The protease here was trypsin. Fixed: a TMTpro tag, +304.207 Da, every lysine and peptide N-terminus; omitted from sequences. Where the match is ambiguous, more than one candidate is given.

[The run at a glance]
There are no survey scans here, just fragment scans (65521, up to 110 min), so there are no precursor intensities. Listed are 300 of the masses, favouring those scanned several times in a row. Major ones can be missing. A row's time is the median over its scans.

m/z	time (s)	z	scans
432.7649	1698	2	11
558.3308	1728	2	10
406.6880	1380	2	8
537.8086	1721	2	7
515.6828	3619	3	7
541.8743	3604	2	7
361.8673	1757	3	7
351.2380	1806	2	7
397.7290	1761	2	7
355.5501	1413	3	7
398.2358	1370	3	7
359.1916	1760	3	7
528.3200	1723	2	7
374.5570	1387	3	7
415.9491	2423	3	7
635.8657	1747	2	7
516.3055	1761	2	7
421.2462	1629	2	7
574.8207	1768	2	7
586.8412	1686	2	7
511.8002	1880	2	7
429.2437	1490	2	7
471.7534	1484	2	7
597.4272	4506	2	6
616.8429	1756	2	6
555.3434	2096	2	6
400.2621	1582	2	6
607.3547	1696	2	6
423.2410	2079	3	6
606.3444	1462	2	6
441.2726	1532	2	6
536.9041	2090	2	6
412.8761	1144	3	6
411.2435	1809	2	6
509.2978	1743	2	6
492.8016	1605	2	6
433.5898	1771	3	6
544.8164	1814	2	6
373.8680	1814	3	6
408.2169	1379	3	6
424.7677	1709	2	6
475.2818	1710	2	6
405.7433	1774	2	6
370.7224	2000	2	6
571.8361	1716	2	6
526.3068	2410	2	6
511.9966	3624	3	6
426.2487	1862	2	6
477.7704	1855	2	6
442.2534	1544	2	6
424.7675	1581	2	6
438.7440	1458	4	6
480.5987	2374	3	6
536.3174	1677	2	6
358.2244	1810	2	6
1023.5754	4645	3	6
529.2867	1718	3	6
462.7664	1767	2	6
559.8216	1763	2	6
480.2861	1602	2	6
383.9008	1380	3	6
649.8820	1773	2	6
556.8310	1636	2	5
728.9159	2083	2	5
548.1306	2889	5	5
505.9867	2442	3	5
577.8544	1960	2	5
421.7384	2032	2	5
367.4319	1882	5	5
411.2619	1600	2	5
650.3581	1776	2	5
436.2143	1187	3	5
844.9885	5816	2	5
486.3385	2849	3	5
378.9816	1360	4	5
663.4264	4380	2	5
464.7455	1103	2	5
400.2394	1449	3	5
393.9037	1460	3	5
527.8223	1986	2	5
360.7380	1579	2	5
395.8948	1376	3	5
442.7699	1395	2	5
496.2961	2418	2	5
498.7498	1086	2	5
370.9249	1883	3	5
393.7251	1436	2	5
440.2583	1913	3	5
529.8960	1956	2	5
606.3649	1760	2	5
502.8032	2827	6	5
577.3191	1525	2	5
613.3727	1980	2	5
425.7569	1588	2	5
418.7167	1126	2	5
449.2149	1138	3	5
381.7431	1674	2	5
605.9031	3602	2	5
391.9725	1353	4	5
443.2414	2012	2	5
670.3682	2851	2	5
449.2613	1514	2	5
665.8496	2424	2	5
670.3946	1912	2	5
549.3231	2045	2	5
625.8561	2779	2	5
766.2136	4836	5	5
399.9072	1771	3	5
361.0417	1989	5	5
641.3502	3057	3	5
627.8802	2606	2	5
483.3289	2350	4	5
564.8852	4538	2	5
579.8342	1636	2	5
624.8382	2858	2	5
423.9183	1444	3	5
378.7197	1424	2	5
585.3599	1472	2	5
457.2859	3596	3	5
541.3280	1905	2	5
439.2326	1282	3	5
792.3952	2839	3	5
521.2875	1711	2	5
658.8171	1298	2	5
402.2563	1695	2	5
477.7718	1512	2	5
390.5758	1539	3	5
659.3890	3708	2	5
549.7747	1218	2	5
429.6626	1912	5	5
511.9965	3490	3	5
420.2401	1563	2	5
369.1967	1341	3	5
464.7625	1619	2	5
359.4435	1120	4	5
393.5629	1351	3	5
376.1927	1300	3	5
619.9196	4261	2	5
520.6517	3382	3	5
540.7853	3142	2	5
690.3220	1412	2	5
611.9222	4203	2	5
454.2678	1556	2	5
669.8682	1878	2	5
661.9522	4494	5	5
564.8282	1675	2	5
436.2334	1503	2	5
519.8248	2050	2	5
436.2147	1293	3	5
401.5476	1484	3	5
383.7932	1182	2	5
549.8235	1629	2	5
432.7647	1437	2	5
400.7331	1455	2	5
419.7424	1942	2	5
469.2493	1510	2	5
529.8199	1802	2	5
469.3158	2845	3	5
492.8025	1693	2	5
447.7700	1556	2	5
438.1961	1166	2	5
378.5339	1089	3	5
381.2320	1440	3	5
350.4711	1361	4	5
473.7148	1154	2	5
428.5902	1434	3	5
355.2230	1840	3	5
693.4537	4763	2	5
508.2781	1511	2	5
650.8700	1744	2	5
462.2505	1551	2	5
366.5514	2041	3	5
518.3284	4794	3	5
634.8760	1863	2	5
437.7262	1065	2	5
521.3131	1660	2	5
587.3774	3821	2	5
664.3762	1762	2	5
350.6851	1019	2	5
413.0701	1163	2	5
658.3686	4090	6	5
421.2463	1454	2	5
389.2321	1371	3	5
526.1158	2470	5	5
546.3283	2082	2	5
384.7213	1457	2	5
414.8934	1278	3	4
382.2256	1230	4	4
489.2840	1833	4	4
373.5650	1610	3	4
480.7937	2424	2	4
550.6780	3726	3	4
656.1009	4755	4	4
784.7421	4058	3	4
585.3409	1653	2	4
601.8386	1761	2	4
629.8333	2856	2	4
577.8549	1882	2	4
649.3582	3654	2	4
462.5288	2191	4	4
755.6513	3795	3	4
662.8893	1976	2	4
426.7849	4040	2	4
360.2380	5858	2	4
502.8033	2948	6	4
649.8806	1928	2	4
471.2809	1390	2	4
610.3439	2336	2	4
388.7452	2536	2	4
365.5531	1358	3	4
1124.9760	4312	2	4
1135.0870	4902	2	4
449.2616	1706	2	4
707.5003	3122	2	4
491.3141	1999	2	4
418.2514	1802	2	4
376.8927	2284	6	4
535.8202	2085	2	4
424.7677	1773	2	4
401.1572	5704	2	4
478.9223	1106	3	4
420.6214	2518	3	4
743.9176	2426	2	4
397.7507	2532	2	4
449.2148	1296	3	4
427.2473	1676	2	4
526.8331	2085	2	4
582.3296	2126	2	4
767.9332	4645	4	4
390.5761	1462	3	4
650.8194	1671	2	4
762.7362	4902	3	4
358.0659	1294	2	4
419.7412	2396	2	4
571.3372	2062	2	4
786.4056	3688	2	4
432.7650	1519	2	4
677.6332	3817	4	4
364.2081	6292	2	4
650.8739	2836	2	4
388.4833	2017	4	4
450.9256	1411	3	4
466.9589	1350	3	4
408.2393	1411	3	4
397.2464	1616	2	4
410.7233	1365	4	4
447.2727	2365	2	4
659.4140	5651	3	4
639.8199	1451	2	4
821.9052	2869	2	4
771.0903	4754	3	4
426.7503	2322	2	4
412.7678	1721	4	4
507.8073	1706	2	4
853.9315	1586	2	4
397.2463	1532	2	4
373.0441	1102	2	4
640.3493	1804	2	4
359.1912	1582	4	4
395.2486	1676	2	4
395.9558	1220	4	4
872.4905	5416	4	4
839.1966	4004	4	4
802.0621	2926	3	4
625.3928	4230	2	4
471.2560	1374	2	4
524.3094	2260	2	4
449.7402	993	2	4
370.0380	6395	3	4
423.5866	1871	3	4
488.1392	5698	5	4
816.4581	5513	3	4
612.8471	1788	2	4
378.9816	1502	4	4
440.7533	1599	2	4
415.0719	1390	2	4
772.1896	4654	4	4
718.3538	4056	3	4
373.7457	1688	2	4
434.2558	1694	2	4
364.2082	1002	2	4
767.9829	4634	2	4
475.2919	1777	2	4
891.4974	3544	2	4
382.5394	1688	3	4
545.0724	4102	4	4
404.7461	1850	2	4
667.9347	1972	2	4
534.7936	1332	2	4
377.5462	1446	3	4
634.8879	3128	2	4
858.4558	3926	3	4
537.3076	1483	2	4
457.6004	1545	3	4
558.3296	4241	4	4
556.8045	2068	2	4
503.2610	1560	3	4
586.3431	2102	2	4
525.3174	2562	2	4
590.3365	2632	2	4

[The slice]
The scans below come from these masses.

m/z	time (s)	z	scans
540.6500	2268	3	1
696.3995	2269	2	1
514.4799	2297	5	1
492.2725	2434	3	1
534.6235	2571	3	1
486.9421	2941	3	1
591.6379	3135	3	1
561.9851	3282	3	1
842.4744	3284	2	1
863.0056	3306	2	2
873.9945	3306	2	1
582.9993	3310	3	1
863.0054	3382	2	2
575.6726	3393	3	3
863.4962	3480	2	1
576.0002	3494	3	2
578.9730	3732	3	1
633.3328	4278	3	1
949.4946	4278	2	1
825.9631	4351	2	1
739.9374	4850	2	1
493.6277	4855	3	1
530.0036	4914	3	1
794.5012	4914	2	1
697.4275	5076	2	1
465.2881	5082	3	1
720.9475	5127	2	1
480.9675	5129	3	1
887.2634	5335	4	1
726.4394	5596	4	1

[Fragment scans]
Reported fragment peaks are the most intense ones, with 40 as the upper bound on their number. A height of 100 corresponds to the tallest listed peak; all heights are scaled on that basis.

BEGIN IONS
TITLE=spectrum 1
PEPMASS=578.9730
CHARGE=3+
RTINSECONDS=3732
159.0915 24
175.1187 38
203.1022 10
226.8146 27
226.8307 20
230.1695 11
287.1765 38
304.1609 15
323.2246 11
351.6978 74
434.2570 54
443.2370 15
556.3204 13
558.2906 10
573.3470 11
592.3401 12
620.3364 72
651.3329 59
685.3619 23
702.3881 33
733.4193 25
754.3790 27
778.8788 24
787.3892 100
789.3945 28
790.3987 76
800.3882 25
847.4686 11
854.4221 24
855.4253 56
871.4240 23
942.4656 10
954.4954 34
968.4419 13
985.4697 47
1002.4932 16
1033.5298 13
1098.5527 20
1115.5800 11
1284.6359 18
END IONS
Best hit: EWLNADELRER 99%
Assigned peaks:
175.1187	y_1
304.1609	y_2
573.3470	y_4
287.1765	y_4++
702.3881	y_5
351.6978	y_5++
1002.4932	y_8
1115.5800	y_9
558.2906	y_9++
651.3329	y_10++
434.2570	b_1
620.3364	b_2
733.4193	b_3
847.4686	b_4
1033.5298	b_6
443.2370	y_3-NH3
556.3204	y_4-NH3
685.3619	y_5-NH3
800.3882	y_6-NH3
871.4240	y_7-NH3
985.4697	y_8-NH3
1098.5527	y_9-NH3
1284.6359	y_10-NH3
592.3401	a_2
159.0915	imm W

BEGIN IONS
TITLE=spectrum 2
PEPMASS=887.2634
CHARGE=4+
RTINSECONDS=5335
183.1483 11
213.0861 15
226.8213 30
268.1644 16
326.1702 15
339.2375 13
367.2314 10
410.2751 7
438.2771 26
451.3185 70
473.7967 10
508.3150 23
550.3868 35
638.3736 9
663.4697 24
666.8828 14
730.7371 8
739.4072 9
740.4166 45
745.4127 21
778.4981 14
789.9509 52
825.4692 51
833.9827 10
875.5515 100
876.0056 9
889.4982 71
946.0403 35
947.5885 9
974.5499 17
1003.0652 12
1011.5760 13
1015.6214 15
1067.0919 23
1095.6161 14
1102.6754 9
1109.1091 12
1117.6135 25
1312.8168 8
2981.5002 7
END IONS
Best hit: FMKPYGFVAQLGGQTPIGVAPDLVK 99%
Assigned peaks:
451.3185	y_1
550.3868	y_2
663.4697	y_3
778.4981	y_4
875.5515	y_5
438.2771	y_5++
473.7967	y_6++
1102.6754	y_8
1312.8168	y_10
1015.6214	b_3
508.3150	b_3++
638.3736	b_5++
666.8828	b_6++
740.4166	b_7++
789.9509	b_8++
825.4692	b_9++
889.4982	b_10++
946.0403	b_11++
974.5499	b_12++
1003.0652	b_13++
1067.0919	b_14++
1117.6135	b_15++
1109.1091	b_15-NH3++
213.0861	internal PD
268.1644	internal PIG
326.1702	internal PDL
367.2314	internal PIGV

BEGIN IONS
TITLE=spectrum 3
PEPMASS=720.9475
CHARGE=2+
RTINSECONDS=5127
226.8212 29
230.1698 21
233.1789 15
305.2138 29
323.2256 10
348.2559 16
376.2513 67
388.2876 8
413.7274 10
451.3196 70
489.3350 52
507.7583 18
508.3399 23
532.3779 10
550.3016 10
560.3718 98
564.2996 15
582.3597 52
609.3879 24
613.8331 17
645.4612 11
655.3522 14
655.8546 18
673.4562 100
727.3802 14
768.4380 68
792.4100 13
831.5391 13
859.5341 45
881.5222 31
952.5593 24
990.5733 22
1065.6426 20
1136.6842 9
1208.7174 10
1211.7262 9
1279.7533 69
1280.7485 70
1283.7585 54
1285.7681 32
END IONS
Best hit: ALALWMK 99%
Assigned peaks:
451.3196	y_1
582.3597	y_2
768.4380	y_3
881.5222	y_4
952.5593	y_5
1065.6426	y_6
376.2513	b_1
489.3350	b_2
560.3718	b_3
673.4562	b_4
859.5341	b_5
990.5733	b_6
348.2559	a_1
532.3779	a_3
645.4612	a_4
831.5391	a_5
305.2138	tag ion

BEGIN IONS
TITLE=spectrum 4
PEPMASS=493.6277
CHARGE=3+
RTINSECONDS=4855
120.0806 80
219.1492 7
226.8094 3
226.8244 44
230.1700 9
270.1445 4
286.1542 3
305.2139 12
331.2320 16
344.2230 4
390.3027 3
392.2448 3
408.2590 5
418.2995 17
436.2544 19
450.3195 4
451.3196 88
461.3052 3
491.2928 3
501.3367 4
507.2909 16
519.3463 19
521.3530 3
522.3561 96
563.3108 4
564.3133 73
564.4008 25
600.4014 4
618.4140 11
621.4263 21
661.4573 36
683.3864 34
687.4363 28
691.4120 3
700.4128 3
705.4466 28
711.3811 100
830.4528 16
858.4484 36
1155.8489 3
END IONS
Best hit: MAGFFVAK 99%
Assigned peaks:
451.3196	y_1
522.3561	y_2
621.4263	y_3
436.2544	b_1
507.2909	b_2
564.3133	b_3
711.3811	b_4
858.4484	b_5
408.2590	a_1
683.3864	a_4
830.4528	a_5
120.0806	imm F
305.2139	tag ion

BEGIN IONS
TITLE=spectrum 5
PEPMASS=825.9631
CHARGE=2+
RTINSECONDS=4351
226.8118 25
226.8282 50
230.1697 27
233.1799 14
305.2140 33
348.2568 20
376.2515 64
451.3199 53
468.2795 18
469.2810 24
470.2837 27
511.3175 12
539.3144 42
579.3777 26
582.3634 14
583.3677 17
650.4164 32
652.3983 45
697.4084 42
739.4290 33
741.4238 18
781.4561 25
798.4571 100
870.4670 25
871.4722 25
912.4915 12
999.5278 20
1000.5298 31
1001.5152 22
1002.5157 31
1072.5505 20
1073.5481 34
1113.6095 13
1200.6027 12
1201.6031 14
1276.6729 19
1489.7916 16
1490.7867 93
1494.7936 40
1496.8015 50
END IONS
Best hit: AYLSMMAQK 99%
Assigned peaks:
451.3199	y_1
579.3777	y_2
650.4164	y_3
781.4561	y_4
912.4915	y_5
999.5278	y_6
376.2515	b_1
539.3144	b_2
652.3983	b_3
739.4290	b_4
870.4670	b_5
1001.5152	b_6
1072.5505	b_7
1200.6027	b_8
348.2568	a_1
511.3175	a_2
305.2140	tag ion
871.4722	b_5 M+1
1201.6031	b_8 M+1

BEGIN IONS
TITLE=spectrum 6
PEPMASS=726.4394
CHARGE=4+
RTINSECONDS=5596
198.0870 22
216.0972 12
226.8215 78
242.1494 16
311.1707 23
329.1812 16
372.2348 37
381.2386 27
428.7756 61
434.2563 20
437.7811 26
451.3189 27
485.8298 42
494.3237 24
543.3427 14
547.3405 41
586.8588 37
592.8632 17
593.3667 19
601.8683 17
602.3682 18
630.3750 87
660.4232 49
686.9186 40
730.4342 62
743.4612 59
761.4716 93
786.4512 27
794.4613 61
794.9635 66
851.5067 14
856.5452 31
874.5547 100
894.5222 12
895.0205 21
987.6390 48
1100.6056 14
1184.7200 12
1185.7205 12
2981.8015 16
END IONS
Best hit: EIITLIQSIQSISSDSKK 99%
Assigned peaks:
451.3189	y_1
485.8298	y_3++
543.3427	y_4++
586.8588	y_5++
630.3750	y_6++
686.9186	y_7++
730.4342	y_8++
794.4613	y_9++
894.5222	y_11++
434.2563	b_1
547.3405	b_2
660.4232	b_3
761.4716	b_4
874.5547	b_5
987.6390	b_6
743.4612	b_4-H2O
856.5452	b_5-H2O
1184.7200	b_8-H2O
198.0870	internal QS-H2O
216.0972	internal QS
242.1494	internal IQ
311.1707	internal IQS-H2O
329.1812	internal IQS
794.9635	y_9++ M+1
895.0205	y_11++ M+1
1185.7205	b_8-H2O M+1

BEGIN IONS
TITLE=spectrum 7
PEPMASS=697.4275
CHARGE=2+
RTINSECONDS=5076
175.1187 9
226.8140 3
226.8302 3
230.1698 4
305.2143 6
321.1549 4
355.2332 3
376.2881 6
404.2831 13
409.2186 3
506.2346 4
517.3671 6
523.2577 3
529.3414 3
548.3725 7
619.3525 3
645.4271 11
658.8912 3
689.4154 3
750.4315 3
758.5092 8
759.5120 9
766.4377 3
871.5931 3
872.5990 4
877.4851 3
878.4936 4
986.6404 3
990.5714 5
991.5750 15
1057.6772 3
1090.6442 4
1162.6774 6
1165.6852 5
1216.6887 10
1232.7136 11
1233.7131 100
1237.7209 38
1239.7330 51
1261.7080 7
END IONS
Best hit: VLQLINAYR 99%
Assigned peaks:
175.1187	y_1
409.2186	y_3
523.2577	y_4
877.4851	y_7
990.5714	y_8
404.2831	b_1
517.3671	b_2
645.4271	b_3
758.5092	b_4
871.5931	b_5
321.1549	y_2-NH3
506.2346	y_4-NH3
376.2881	a_1
305.2143	tag ion

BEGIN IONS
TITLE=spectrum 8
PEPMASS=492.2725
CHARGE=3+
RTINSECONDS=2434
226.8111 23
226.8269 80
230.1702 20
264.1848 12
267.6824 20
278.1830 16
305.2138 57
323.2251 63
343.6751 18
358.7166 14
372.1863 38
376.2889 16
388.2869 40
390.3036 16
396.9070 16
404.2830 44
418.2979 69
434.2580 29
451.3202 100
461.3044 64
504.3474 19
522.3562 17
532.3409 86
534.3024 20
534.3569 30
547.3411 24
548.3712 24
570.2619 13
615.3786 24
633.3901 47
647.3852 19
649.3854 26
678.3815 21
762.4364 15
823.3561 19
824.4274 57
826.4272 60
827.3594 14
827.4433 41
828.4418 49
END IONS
Best hit: VGATEDM[Oxidation]K 99%
Assigned peaks:
451.3202	y_1
404.2830	b_1
461.3044	b_2
532.3409	b_3
633.3901	b_4
762.4364	b_5
534.3569	y_2-CH4SO
649.3854	y_3-CH4SO
615.3786	b_4-H2O
376.2889	a_1
504.3474	a_3
305.2138	tag ion

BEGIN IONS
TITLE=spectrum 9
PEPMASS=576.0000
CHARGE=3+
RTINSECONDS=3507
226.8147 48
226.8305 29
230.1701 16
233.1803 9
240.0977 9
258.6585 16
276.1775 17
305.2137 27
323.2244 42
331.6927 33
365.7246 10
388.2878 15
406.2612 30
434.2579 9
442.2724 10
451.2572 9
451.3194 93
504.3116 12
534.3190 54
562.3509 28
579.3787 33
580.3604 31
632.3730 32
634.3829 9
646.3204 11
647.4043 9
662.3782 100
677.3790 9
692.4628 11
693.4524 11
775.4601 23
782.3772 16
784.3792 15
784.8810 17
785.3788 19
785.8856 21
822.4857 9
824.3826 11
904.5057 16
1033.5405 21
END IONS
Best hit: TQQIEELQ[Deamidated]K 98%
Assigned peaks:
451.3194	y_1
580.3604	y_2
822.4857	y_4
406.2612	b_1
534.3190	b_2
662.3782	b_3
775.4601	b_4
904.5057	b_5
1033.5405	b_6
562.3509	y_2-H2O
634.3829	a_3
305.2137	tag ion

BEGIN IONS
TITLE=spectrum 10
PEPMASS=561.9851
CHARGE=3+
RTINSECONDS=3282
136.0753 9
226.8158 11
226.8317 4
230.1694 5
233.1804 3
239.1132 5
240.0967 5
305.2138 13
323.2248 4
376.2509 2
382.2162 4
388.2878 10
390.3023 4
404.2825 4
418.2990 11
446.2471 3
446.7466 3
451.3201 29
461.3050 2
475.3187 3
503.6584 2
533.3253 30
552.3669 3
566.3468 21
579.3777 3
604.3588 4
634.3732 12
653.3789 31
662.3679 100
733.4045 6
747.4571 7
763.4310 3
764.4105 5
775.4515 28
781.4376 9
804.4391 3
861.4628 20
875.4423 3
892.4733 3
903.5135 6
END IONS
Best hit: LDEIQQSDK 99%
Assigned peaks:
451.3201	y_1
566.3468	y_2
653.3789	y_3
781.4376	y_4
418.2990	b_1
533.3253	b_2
662.3679	b_3
775.4515	b_4
903.5135	b_5
763.4310	y_4-H2O
764.4105	y_4-NH3
382.2162	y_4-H2O++
892.4733	y_5-NH3
446.2471	y_5-H2O++
390.3023	a_1
634.3732	a_3
747.4571	a_4
305.2138	tag ion
446.7466	y_5-H2O++ M+1

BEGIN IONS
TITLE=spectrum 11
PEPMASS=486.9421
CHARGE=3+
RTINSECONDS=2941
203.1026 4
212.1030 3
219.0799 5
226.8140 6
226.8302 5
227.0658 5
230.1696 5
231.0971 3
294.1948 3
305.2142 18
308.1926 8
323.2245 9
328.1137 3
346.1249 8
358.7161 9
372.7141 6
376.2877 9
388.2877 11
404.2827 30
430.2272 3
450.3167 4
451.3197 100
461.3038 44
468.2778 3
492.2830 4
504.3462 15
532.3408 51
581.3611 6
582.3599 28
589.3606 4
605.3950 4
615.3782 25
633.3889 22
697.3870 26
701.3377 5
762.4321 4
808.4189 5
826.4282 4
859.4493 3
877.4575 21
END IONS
Against scan 8, this peptide measures about 15.99 Da lighter. Shared peaks include scan 8's b_1, b_2, b_3, b_4, b_5 and y_1.
Best hit: VGATEDMK 99%
Assigned peaks:
451.3197	y_1
582.3599	y_2
697.3870	y_3
826.4282	y_4
404.2827	b_1
461.3038	b_2
532.3408	b_3
633.3889	b_4
762.4321	b_5
877.4575	b_6
808.4189	y_4-H2O
615.3782	b_4-H2O
859.4493	b_6-H2O
376.2877	a_1
504.3462	a_3
605.3950	a_4
203.1026	internal TE-CO
231.0971	internal TE
328.1137	internal TED-H2O
346.1249	internal TED
305.2142	tag ion

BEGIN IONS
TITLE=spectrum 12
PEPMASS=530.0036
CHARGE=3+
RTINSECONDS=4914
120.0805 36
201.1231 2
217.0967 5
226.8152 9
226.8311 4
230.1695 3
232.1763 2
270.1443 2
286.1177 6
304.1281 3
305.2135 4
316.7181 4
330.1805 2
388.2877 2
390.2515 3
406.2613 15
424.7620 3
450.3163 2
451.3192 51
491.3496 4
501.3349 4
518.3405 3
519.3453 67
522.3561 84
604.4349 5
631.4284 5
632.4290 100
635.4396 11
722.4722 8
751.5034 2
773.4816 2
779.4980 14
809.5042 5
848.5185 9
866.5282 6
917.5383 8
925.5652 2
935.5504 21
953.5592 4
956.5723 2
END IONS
Best hit: TIIFSSLAK 99%
Assigned peaks:
451.3192	y_1
522.3561	y_2
635.4396	y_3
722.4722	y_4
809.5042	y_5
956.5723	y_6
406.2613	b_1
519.3453	b_2
632.4290	b_3
779.4980	b_4
866.5282	b_5
953.5592	b_6
501.3349	b_2-H2O
848.5185	b_5-H2O
935.5504	b_6-H2O
491.3496	a_2
604.4349	a_3
751.5034	a_4
925.5652	a_6
201.1231	internal SL
120.0805	imm F
305.2135	tag ion

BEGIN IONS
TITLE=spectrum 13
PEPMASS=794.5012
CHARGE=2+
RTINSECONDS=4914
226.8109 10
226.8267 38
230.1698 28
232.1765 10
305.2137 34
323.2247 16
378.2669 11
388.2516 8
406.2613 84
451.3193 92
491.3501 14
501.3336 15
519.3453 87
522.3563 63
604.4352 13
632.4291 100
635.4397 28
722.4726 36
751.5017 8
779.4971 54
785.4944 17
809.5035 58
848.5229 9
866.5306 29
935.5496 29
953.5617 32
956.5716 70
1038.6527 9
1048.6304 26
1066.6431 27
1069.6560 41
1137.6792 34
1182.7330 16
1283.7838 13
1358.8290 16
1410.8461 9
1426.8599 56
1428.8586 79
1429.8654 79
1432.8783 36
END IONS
Same neutral mass as scan 12, in a different charge state and at about the same time. Recurring here: that scan's b_5, b_6, y_1, y_2, y_3, y_4, y_5 and y_6.
Best hit: TIIFSSLAK 99%
Assigned peaks:
451.3193	y_1
522.3563	y_2
635.4397	y_3
722.4726	y_4
809.5035	y_5
956.5716	y_6
1069.6560	y_7
1182.7330	y_8
406.2613	b_1
519.3453	b_2
632.4291	b_3
779.4971	b_4
866.5306	b_5
953.5617	b_6
1066.6431	b_7
1137.6792	b_8
501.3336	b_2-H2O
848.5229	b_5-H2O
935.5496	b_6-H2O
1048.6304	b_7-H2O
378.2669	a_1
491.3501	a_2
604.4352	a_3
751.5017	a_4
1038.6527	a_7
785.4944	p-H2O++
305.2137	tag ion

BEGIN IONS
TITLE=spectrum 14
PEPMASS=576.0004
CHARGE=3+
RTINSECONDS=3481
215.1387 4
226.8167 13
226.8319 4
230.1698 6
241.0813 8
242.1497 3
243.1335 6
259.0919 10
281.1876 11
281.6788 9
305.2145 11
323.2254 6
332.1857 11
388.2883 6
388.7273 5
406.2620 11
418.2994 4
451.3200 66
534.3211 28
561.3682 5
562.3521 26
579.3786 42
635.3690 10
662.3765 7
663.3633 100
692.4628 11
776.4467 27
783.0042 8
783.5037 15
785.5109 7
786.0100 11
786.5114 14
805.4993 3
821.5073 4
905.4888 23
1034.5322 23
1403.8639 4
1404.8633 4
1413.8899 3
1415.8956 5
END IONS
Same precursor as scan 9 and at about the same time. A modification may sit on another residue here, which would move the fragments between the two sites. Shared peaks include scan 9's b_1, b_2 and y_1.
Best hit: TQQ[Deamidated]IEELQK 98%
Assigned peaks:
451.3200	y_1
579.3786	y_2
692.4628	y_3
821.5073	y_4
406.2620	b_1
534.3211	b_2
663.3633	b_3
776.4467	b_4
905.4888	b_5
1034.5322	b_6
561.3682	y_2-H2O
562.3521	y_2-NH3
281.6788	y_2-NH3++
635.3690	a_3
215.1387	internal Q[Deamidated]I-CO
241.0813	internal EE-H2O
242.1497	internal LQ
243.1335	internal Q[Deamidated]I
259.0919	internal EE
305.2145	tag ion

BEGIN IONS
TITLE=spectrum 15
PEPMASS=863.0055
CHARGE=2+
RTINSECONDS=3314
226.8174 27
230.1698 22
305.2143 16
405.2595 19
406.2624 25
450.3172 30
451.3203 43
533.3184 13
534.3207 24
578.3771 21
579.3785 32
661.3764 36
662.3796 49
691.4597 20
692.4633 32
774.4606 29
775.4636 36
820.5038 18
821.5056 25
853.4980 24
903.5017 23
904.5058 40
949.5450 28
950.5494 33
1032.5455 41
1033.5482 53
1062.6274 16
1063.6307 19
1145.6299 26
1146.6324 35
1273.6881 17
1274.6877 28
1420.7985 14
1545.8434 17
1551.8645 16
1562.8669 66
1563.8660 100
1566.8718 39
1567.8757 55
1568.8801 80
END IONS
Against scan 9, this peptide measures about 0.98 Da lighter. The peaks in common include that scan's b_1, b_2, b_3, b_4, b_5, b_6 and y_1. Moved by the same mass: that scan's y_2 to 579.3785, y_4 to 821.5056.
Best hit: TQQIEELQK 99%
Assigned peaks:
451.3203	y_1
579.3785	y_2
692.4633	y_3
821.5056	y_4
950.5494	y_5
1063.6307	y_6
406.2624	b_1
534.3207	b_2
662.3796	b_3
775.4636	b_4
904.5058	b_5
1033.5482	b_6
1146.6324	b_7
1274.6877	b_8
305.2143	tag ion

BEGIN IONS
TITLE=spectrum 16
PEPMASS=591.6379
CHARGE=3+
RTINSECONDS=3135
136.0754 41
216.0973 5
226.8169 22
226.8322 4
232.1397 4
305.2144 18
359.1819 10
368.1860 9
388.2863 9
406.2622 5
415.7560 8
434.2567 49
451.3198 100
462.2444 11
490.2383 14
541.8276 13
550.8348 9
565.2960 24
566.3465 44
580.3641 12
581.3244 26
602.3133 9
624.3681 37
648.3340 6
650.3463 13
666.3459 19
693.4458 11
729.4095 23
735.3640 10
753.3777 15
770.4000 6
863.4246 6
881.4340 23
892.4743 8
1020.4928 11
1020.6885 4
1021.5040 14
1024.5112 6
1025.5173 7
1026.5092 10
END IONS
Best hit: EMTSQYYDK 99%
Assigned peaks:
451.3198	y_1
566.3465	y_2
729.4095	y_3
892.4743	y_4
434.2567	b_1
565.2960	b_2
666.3459	b_3
753.3777	b_4
881.4340	b_5
648.3340	b_3-H2O
735.3640	b_4-H2O
863.4246	b_5-H2O
406.2622	a_1
216.0973	internal SQ
136.0754	imm Y
305.2144	tag ion

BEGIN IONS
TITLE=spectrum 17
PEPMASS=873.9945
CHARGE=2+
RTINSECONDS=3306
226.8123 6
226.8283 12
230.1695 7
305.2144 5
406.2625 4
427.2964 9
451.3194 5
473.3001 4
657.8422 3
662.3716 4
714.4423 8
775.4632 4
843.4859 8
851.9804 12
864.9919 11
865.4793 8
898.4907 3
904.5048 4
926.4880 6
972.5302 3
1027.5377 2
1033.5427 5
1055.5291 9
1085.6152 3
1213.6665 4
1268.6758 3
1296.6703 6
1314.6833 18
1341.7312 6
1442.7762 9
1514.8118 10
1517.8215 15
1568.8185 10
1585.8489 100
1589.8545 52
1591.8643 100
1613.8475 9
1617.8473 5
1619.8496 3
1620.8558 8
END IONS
Relative to scan 15, this peptide measures about 21.98 Da heavier. Recurring here: scan 15's b_1, b_3, b_4, b_5 and y_1. Moved by the same mass: scan 15's b_6 to 1055.5291, b_8 to 1296.6703, y_4 to 843.4859, y_5 to 972.5302, y_6 to 1085.6152.
Best hit: TQQIEELQK with a sodium ion in place of a proton (+21.982 Da); the site is not settled 75%
Assigned peaks:
451.3194	y_1
843.4859	y_4
972.5302	y_5
1085.6152	y_6
1213.6665	y_7
1341.7312	y_8
406.2625	b_1
662.3716	b_3
775.4632	b_4
904.5048	b_5
1055.5291	b_6
1296.6703	b_8
1027.5377	a_6
1268.6758	a_8
864.9919	p-H2O++
865.4793	p-NH3++
305.2144	tag ion

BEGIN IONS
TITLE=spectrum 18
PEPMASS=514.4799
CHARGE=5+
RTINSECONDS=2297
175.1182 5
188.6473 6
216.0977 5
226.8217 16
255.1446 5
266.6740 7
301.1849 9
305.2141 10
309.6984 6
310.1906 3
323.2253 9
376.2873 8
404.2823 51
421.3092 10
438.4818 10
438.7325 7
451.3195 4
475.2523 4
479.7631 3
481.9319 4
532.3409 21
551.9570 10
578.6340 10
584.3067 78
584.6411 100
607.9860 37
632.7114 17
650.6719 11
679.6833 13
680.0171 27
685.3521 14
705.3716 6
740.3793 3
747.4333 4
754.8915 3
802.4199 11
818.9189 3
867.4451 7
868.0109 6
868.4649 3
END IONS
Best hit: VQSQAPQRPQGERPAGGFTPR 99%
Assigned peaks:
175.1182	y_1
705.3716	y_7
802.4199	y_8
479.7631	y_9++
685.3521	y_13++
551.9570	y_15+++
584.3067	y_16+++
607.9860	y_17+++
650.6719	y_18+++
679.6833	y_19+++
404.2823	b_1
532.3409	b_2
747.4333	b_4
255.1446	y_2-NH3
754.8915	y_14-NH3++
818.9189	y_15-NH3++
867.4451	y_16-NH3++
376.2873	a_1
216.0977	internal QS
305.2141	tag ion
584.6411	y_16+++ M+1
680.0171	y_19+++ M+1

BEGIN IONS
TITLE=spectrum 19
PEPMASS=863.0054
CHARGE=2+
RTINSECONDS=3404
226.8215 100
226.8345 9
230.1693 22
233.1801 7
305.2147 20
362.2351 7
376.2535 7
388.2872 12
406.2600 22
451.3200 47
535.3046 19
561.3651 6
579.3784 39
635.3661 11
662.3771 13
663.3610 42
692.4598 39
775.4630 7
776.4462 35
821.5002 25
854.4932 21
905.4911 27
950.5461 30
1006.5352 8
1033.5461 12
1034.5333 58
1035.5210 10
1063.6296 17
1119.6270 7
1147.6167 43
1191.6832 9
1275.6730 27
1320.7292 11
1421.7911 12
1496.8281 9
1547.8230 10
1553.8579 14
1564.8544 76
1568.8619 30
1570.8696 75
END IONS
Same precursor as scan 15. Shared peaks include that scan's b_4, b_6, y_1, y_2, y_3, y_4, y_5 and y_6.
Best hit: TQQIEELQK 99%
Assigned peaks:
451.3200	y_1
579.3784	y_2
692.4598	y_3
821.5002	y_4
950.5461	y_5
1063.6296	y_6
1191.6832	y_7
406.2600	b_1
662.3771	b_3
775.4630	b_4
1033.5461	b_6
561.3651	y_2-H2O
854.4932	p-NH3++
305.2147	tag ion

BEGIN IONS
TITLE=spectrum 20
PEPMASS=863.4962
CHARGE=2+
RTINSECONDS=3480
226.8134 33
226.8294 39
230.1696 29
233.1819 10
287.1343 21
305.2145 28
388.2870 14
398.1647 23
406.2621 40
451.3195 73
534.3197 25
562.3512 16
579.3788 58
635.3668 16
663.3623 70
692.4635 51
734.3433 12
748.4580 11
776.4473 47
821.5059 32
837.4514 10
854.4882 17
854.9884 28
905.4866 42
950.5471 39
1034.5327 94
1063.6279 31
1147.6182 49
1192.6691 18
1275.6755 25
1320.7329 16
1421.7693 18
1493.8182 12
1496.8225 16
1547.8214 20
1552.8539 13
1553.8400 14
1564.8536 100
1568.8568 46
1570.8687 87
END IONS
Same neutral mass as scan 9, at another charge and at about the same time. A modification may sit on another residue here, which would move the fragments between the two sites. Recurring here: that scan's b_1, b_2 and y_1.
Best hit: TQQ[Deamidated]IEELQK 99%
Assigned peaks:
451.3195	y_1
579.3788	y_2
692.4635	y_3
821.5059	y_4
950.5471	y_5
1063.6279	y_6
1192.6691	y_7
1320.7329	y_8
406.2621	b_1
534.3197	b_2
663.3623	b_3
776.4473	b_4
905.4866	b_5
1034.5327	b_6
1147.6182	b_7
1275.6755	b_8
562.3512	y_2-NH3
635.3668	a_3
854.4882	p-H2O++
854.9884	p-NH3++
305.2145	tag ion

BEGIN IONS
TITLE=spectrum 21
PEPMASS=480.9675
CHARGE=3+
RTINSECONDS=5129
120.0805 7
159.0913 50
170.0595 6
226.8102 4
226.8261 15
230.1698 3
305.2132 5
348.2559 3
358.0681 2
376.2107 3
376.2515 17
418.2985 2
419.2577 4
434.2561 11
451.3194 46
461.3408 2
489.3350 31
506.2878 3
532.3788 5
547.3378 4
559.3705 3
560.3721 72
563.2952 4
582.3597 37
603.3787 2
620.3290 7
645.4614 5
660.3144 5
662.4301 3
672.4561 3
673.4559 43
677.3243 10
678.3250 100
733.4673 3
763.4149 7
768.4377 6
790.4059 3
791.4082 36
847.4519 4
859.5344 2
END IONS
Same neutral mass as scan 3, in a different charge state and at about the same time. The peaks in common include scan 3's b_1, b_2, b_3, b_4, b_5, y_1, y_2 and y_3.
Best hit: ALALWMK 99%
Assigned peaks:
451.3194	y_1
582.3597	y_2
768.4377	y_3
376.2515	b_1
489.3350	b_2
560.3721	b_3
673.4559	b_4
859.5344	b_5
376.2107	y_3-NH3++
348.2559	a_1
461.3408	a_2
532.3788	a_3
645.4614	a_4
159.0913	imm W
305.2132	tag ion

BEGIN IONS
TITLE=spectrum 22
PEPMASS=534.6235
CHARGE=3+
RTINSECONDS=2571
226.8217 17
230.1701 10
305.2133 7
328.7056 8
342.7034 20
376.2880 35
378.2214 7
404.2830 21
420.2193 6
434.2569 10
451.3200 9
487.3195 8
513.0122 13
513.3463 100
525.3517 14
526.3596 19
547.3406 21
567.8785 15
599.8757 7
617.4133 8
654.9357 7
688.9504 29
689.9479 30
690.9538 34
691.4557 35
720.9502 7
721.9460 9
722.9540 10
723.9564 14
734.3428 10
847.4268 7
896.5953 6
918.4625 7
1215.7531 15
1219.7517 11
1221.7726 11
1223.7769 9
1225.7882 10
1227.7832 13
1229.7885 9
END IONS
Best hit: EIHALAQDSTGR 90%
Assigned peaks:
420.2193	y_4
734.3428	y_7
847.4268	y_8
918.4625	y_9
434.2569	b_1
547.3406	b_2
342.7034	b_3++
378.2214	b_4++
305.2133	tag ion

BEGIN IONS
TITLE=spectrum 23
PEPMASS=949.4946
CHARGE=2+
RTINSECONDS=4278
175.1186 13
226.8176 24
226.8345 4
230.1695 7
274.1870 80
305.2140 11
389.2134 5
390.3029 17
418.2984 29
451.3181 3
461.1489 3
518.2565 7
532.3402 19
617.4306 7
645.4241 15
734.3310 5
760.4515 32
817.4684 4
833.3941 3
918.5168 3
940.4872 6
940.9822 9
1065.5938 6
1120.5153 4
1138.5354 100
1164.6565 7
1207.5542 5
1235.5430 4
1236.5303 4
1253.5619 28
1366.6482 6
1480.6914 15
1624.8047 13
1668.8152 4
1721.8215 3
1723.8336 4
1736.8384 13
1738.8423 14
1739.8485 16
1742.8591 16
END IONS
Best hit: INLN[Deamidated]GSFVTEEDVR 99%
Assigned peaks:
175.1186	y_1
274.1870	y_2
389.2134	y_3
518.2565	y_4
1138.5354	y_10
1253.5619	y_11
1366.6482	y_12
1480.6914	y_13
418.2984	b_1
532.3402	b_2
645.4241	b_3
760.4515	b_4
817.4684	b_5
1624.8047	b_12
1120.5153	y_10-H2O
1235.5430	y_11-H2O
1236.5303	y_11-NH3
390.3029	a_1
617.4306	a_3
940.4872	p-H2O++
940.9822	p-NH3++
305.2140	tag ion

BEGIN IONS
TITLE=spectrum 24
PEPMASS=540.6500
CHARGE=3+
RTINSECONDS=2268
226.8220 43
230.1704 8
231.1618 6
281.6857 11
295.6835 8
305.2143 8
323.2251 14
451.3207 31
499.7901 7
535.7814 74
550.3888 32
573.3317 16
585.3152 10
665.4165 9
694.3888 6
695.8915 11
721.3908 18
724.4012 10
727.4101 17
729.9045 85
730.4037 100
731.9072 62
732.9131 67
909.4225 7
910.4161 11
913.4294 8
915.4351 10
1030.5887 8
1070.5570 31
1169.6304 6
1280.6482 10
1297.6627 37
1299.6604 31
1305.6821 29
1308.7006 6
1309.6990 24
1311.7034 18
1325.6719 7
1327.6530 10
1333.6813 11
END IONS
Best hit: REPGPNDVK 99%
Assigned peaks:
451.3207	y_1
550.3888	y_2
665.4165	y_3
1030.5887	y_7
231.1618	b_1++
295.6835	b_2++
1070.5570	b_7
535.7814	b_7++
1169.6304	b_8
585.3152	b_8++
573.3317	b_2-NH3
727.4101	b_4-NH3
305.2143	tag ion

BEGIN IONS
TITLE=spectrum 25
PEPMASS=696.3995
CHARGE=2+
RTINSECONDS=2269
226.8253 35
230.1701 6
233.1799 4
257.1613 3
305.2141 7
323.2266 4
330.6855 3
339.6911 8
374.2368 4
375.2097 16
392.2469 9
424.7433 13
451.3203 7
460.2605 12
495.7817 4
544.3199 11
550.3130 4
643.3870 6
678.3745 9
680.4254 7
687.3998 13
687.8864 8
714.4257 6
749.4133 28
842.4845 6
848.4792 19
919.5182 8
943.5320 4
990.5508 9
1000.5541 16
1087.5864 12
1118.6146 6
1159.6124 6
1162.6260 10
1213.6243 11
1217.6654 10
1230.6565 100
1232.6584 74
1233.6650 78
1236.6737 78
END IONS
Best hit: SGTQAVAAQVR 99%
Assigned peaks:
544.3199	y_5
643.3870	y_6
714.4257	y_7
842.4845	y_8
943.5320	y_9
1000.5541	y_10
392.2469	b_1
550.3130	b_3
678.3745	b_4
749.4133	b_5
848.4792	b_6
919.5182	b_7
990.5508	b_8
1118.6146	b_9
257.1613	y_2-NH3
687.3998	p-H2O++
687.8864	p-NH3++
305.2141	tag ion

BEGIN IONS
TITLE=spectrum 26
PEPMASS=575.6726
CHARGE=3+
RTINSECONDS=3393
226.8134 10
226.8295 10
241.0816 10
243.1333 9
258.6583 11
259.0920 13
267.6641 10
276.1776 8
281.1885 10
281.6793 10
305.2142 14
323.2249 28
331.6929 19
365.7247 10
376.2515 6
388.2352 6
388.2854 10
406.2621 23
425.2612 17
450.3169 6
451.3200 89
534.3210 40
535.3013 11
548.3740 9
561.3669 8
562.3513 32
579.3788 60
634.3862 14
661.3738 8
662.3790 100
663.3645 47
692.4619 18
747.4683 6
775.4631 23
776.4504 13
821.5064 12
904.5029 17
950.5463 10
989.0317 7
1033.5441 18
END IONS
Same neutral mass as scan 19, in a different charge state and at about the same time. Recurring here: that scan's b_3, b_4, b_6, y_1, y_2, y_3, y_4 and y_5.
Best hit: TQQIEELQK 99%
Assigned peaks:
451.3200	y_1
579.3788	y_2
692.4619	y_3
821.5064	y_4
950.5463	y_5
406.2621	b_1
534.3210	b_2
662.3790	b_3
775.4631	b_4
904.5029	b_5
1033.5441	b_6
561.3669	y_2-H2O
562.3513	y_2-NH3
281.6793	y_2-NH3++
634.3862	a_3
747.4683	a_4
241.0816	internal EE-H2O
243.1333	internal IE
259.0920	internal EE
305.2142	tag ion

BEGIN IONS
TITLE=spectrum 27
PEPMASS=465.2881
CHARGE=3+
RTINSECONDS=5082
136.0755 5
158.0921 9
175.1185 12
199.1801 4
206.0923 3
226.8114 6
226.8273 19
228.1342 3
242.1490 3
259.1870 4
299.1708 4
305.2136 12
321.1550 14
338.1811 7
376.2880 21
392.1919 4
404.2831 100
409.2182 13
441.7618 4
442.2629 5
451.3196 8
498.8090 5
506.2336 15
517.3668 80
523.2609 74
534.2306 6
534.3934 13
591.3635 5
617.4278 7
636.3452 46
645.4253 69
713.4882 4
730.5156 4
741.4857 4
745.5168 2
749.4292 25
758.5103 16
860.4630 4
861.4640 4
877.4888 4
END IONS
Same neutral mass as scan 7, at another charge and at about the same time. The peaks in common include scan 7's b_1, b_2, b_3, b_4, y_1, y_3, y_4 and y_7.
Best hit: VLQLINAYR 99%
Assigned peaks:
175.1185	y_1
338.1811	y_2
409.2182	y_3
523.2609	y_4
636.3452	y_5
749.4292	y_6
877.4888	y_7
404.2831	b_1
517.3668	b_2
645.4253	b_3
758.5103	b_4
158.0921	y_1-NH3
321.1550	y_2-NH3
392.1919	y_3-NH3
506.2336	y_4-NH3
860.4630	y_7-NH3
741.4857	b_4-NH3
376.2880	a_1
617.4278	a_3
730.5156	a_4
228.1342	internal IN
242.1490	internal LQ
299.1708	internal INA
136.0755	imm Y
305.2136	tag ion
861.4640	y_7-NH3 M+1

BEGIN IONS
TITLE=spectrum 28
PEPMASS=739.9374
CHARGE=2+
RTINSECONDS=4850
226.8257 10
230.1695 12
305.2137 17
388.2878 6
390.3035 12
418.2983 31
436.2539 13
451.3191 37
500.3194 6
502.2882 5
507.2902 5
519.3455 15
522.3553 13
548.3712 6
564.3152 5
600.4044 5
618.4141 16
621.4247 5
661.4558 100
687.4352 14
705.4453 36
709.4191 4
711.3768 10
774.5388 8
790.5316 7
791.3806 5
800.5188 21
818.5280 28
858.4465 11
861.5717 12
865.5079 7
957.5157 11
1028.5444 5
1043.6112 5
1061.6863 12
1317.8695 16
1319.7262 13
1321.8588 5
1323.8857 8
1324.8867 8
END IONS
The same neutral mass as scan 4, in a different charge state and at about the same time. Recurring here: that scan's b_1, b_2, b_3, b_4, b_5, y_1, y_2 and y_3.
Best hit: MAGFFVAK 99%
Assigned peaks:
451.3191	y_1
522.3553	y_2
621.4247	y_3
1043.6112	y_7
436.2539	b_1
507.2902	b_2
564.3152	b_3
711.3768	b_4
858.4465	b_5
957.5157	b_6
1028.5444	b_7
305.2137	tag ion
Likely co-fragmented peptide: ITVSIPLK, 2+, precursor 739.99. Ions: b_2 519.3455, b_3 618.4141, y_3 661.4558, b_4 705.4453, y_4 774.5388, b_5 818.5280, y_5 861.5717, y_7 1061.6863

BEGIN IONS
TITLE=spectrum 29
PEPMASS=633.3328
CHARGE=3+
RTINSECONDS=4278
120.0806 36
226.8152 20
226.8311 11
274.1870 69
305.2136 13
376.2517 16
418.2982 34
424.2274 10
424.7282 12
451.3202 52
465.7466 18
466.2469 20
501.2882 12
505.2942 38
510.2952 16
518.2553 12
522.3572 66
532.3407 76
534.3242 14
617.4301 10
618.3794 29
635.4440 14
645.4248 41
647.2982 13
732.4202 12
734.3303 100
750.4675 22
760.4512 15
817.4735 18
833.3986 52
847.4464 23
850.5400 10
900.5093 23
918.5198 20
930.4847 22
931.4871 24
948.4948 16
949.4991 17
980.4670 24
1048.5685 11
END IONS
Best hit: INLNGTFVSEEDVR selected as M+1 60%; INLN[Deamidated]GSFVTEEDVR 30%
Another sequence also explains some of the peaks.
Assigned peaks (top candidate):
274.1870	y_2
518.2553	y_4
647.2982	y_5
734.3303	y_6
833.3986	y_7
980.4670	y_8
418.2982	b_1
532.3407	b_2
645.4248	b_3
900.5093	b_6-NH3
617.4301	a_3
120.0806	imm F
305.2136	tag ion

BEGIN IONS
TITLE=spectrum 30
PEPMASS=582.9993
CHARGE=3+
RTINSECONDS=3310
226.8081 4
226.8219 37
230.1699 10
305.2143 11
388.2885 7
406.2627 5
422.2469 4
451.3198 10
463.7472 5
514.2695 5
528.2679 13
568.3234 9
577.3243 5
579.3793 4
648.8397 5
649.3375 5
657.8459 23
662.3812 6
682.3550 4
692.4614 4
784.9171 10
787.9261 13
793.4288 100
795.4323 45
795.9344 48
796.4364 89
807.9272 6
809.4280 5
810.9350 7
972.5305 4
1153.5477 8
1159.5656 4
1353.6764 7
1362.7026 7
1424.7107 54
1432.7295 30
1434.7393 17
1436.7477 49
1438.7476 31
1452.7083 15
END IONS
Best hit: TQQIEELQK and a sodium ion in place of a proton (+21.982 Da), position not fixed by the fragments 40%
Assigned peaks:
451.3198	y_1
579.3793	y_2
692.4614	y_3
422.2469	y_4++
972.5305	y_5
406.2627	b_1
662.3812	b_3
577.3243	p-NH3+++
305.2143	tag ion

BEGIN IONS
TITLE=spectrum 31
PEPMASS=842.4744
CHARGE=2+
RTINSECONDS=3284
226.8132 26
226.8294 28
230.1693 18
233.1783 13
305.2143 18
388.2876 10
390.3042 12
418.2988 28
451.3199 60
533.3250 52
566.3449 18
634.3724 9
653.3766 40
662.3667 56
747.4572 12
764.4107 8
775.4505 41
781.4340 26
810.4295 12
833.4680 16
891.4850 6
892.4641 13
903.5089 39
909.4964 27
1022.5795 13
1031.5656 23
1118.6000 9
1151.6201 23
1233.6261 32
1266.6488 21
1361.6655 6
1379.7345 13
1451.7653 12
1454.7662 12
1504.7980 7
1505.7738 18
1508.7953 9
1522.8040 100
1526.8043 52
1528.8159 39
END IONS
Same neutral mass as scan 10, at another charge and at about the same time. Shared peaks include scan 10's b_2, b_3, b_4, b_5, y_1, y_2, y_3 and y_4.
Best hit: LDEIQQSDK 99%
Assigned peaks:
451.3199	y_1
566.3449	y_2
653.3766	y_3
781.4340	y_4
909.4964	y_5
1022.5795	y_6
1151.6201	y_7
1266.6488	y_8
418.2988	b_1
533.3250	b_2
662.3667	b_3
775.4505	b_4
903.5089	b_5
1031.5656	b_6
1118.6000	b_7
1233.6261	b_8
764.4107	y_4-NH3
891.4850	y_5-H2O
892.4641	y_5-NH3
390.3042	a_1
634.3724	a_3
747.4572	a_4
833.4680	p-H2O++
305.2143	tag ion

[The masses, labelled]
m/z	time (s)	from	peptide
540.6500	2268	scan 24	REPGPNDVK
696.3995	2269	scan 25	SGTQAVAAQVR
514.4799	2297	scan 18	VQSQAPQRPQGERPAGGFTPR
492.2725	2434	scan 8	VGATEDM[Oxidation]K
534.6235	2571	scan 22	EIHALAQDSTGR
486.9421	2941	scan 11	VGATEDMK
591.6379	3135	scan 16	EMTSQYYDK
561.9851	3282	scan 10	LDEIQQSDK
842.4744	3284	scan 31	LDEIQQSDK
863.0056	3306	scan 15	TQQIEELQK
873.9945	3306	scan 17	TQQIEELQK plus a sodium ion in place of a proton (+21.982 Da), site not determined (uncertain)
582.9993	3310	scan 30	TQQIEELQK with a sodium ion in place of a proton (+21.982 Da); the site is not settled (only a guess)
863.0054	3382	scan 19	TQQIEELQK
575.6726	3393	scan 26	TQQIEELQK
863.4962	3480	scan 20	TQQ[Deamidated]IEELQK
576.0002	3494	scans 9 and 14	TQQ[Deamidated]IEELQK
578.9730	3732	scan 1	EWLNADELRER
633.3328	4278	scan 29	INLNGTFVSEEDVR selected as M+1 (uncertain)
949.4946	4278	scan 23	INLN[Deamidated]GSFVTEEDVR
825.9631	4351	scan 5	AYLSMMAQK
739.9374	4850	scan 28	MAGFFVAK
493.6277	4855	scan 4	MAGFFVAK
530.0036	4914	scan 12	TIIFSSLAK
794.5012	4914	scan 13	TIIFSSLAK
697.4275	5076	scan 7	VLQLINAYR
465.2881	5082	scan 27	VLQLINAYR
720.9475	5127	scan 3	ALALWMK
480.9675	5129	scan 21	ALALWMK
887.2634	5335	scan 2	FMKPYGFVAQLGGQTPIGVAPDLVK
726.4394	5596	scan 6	EIITLIQSIQSISSDSKK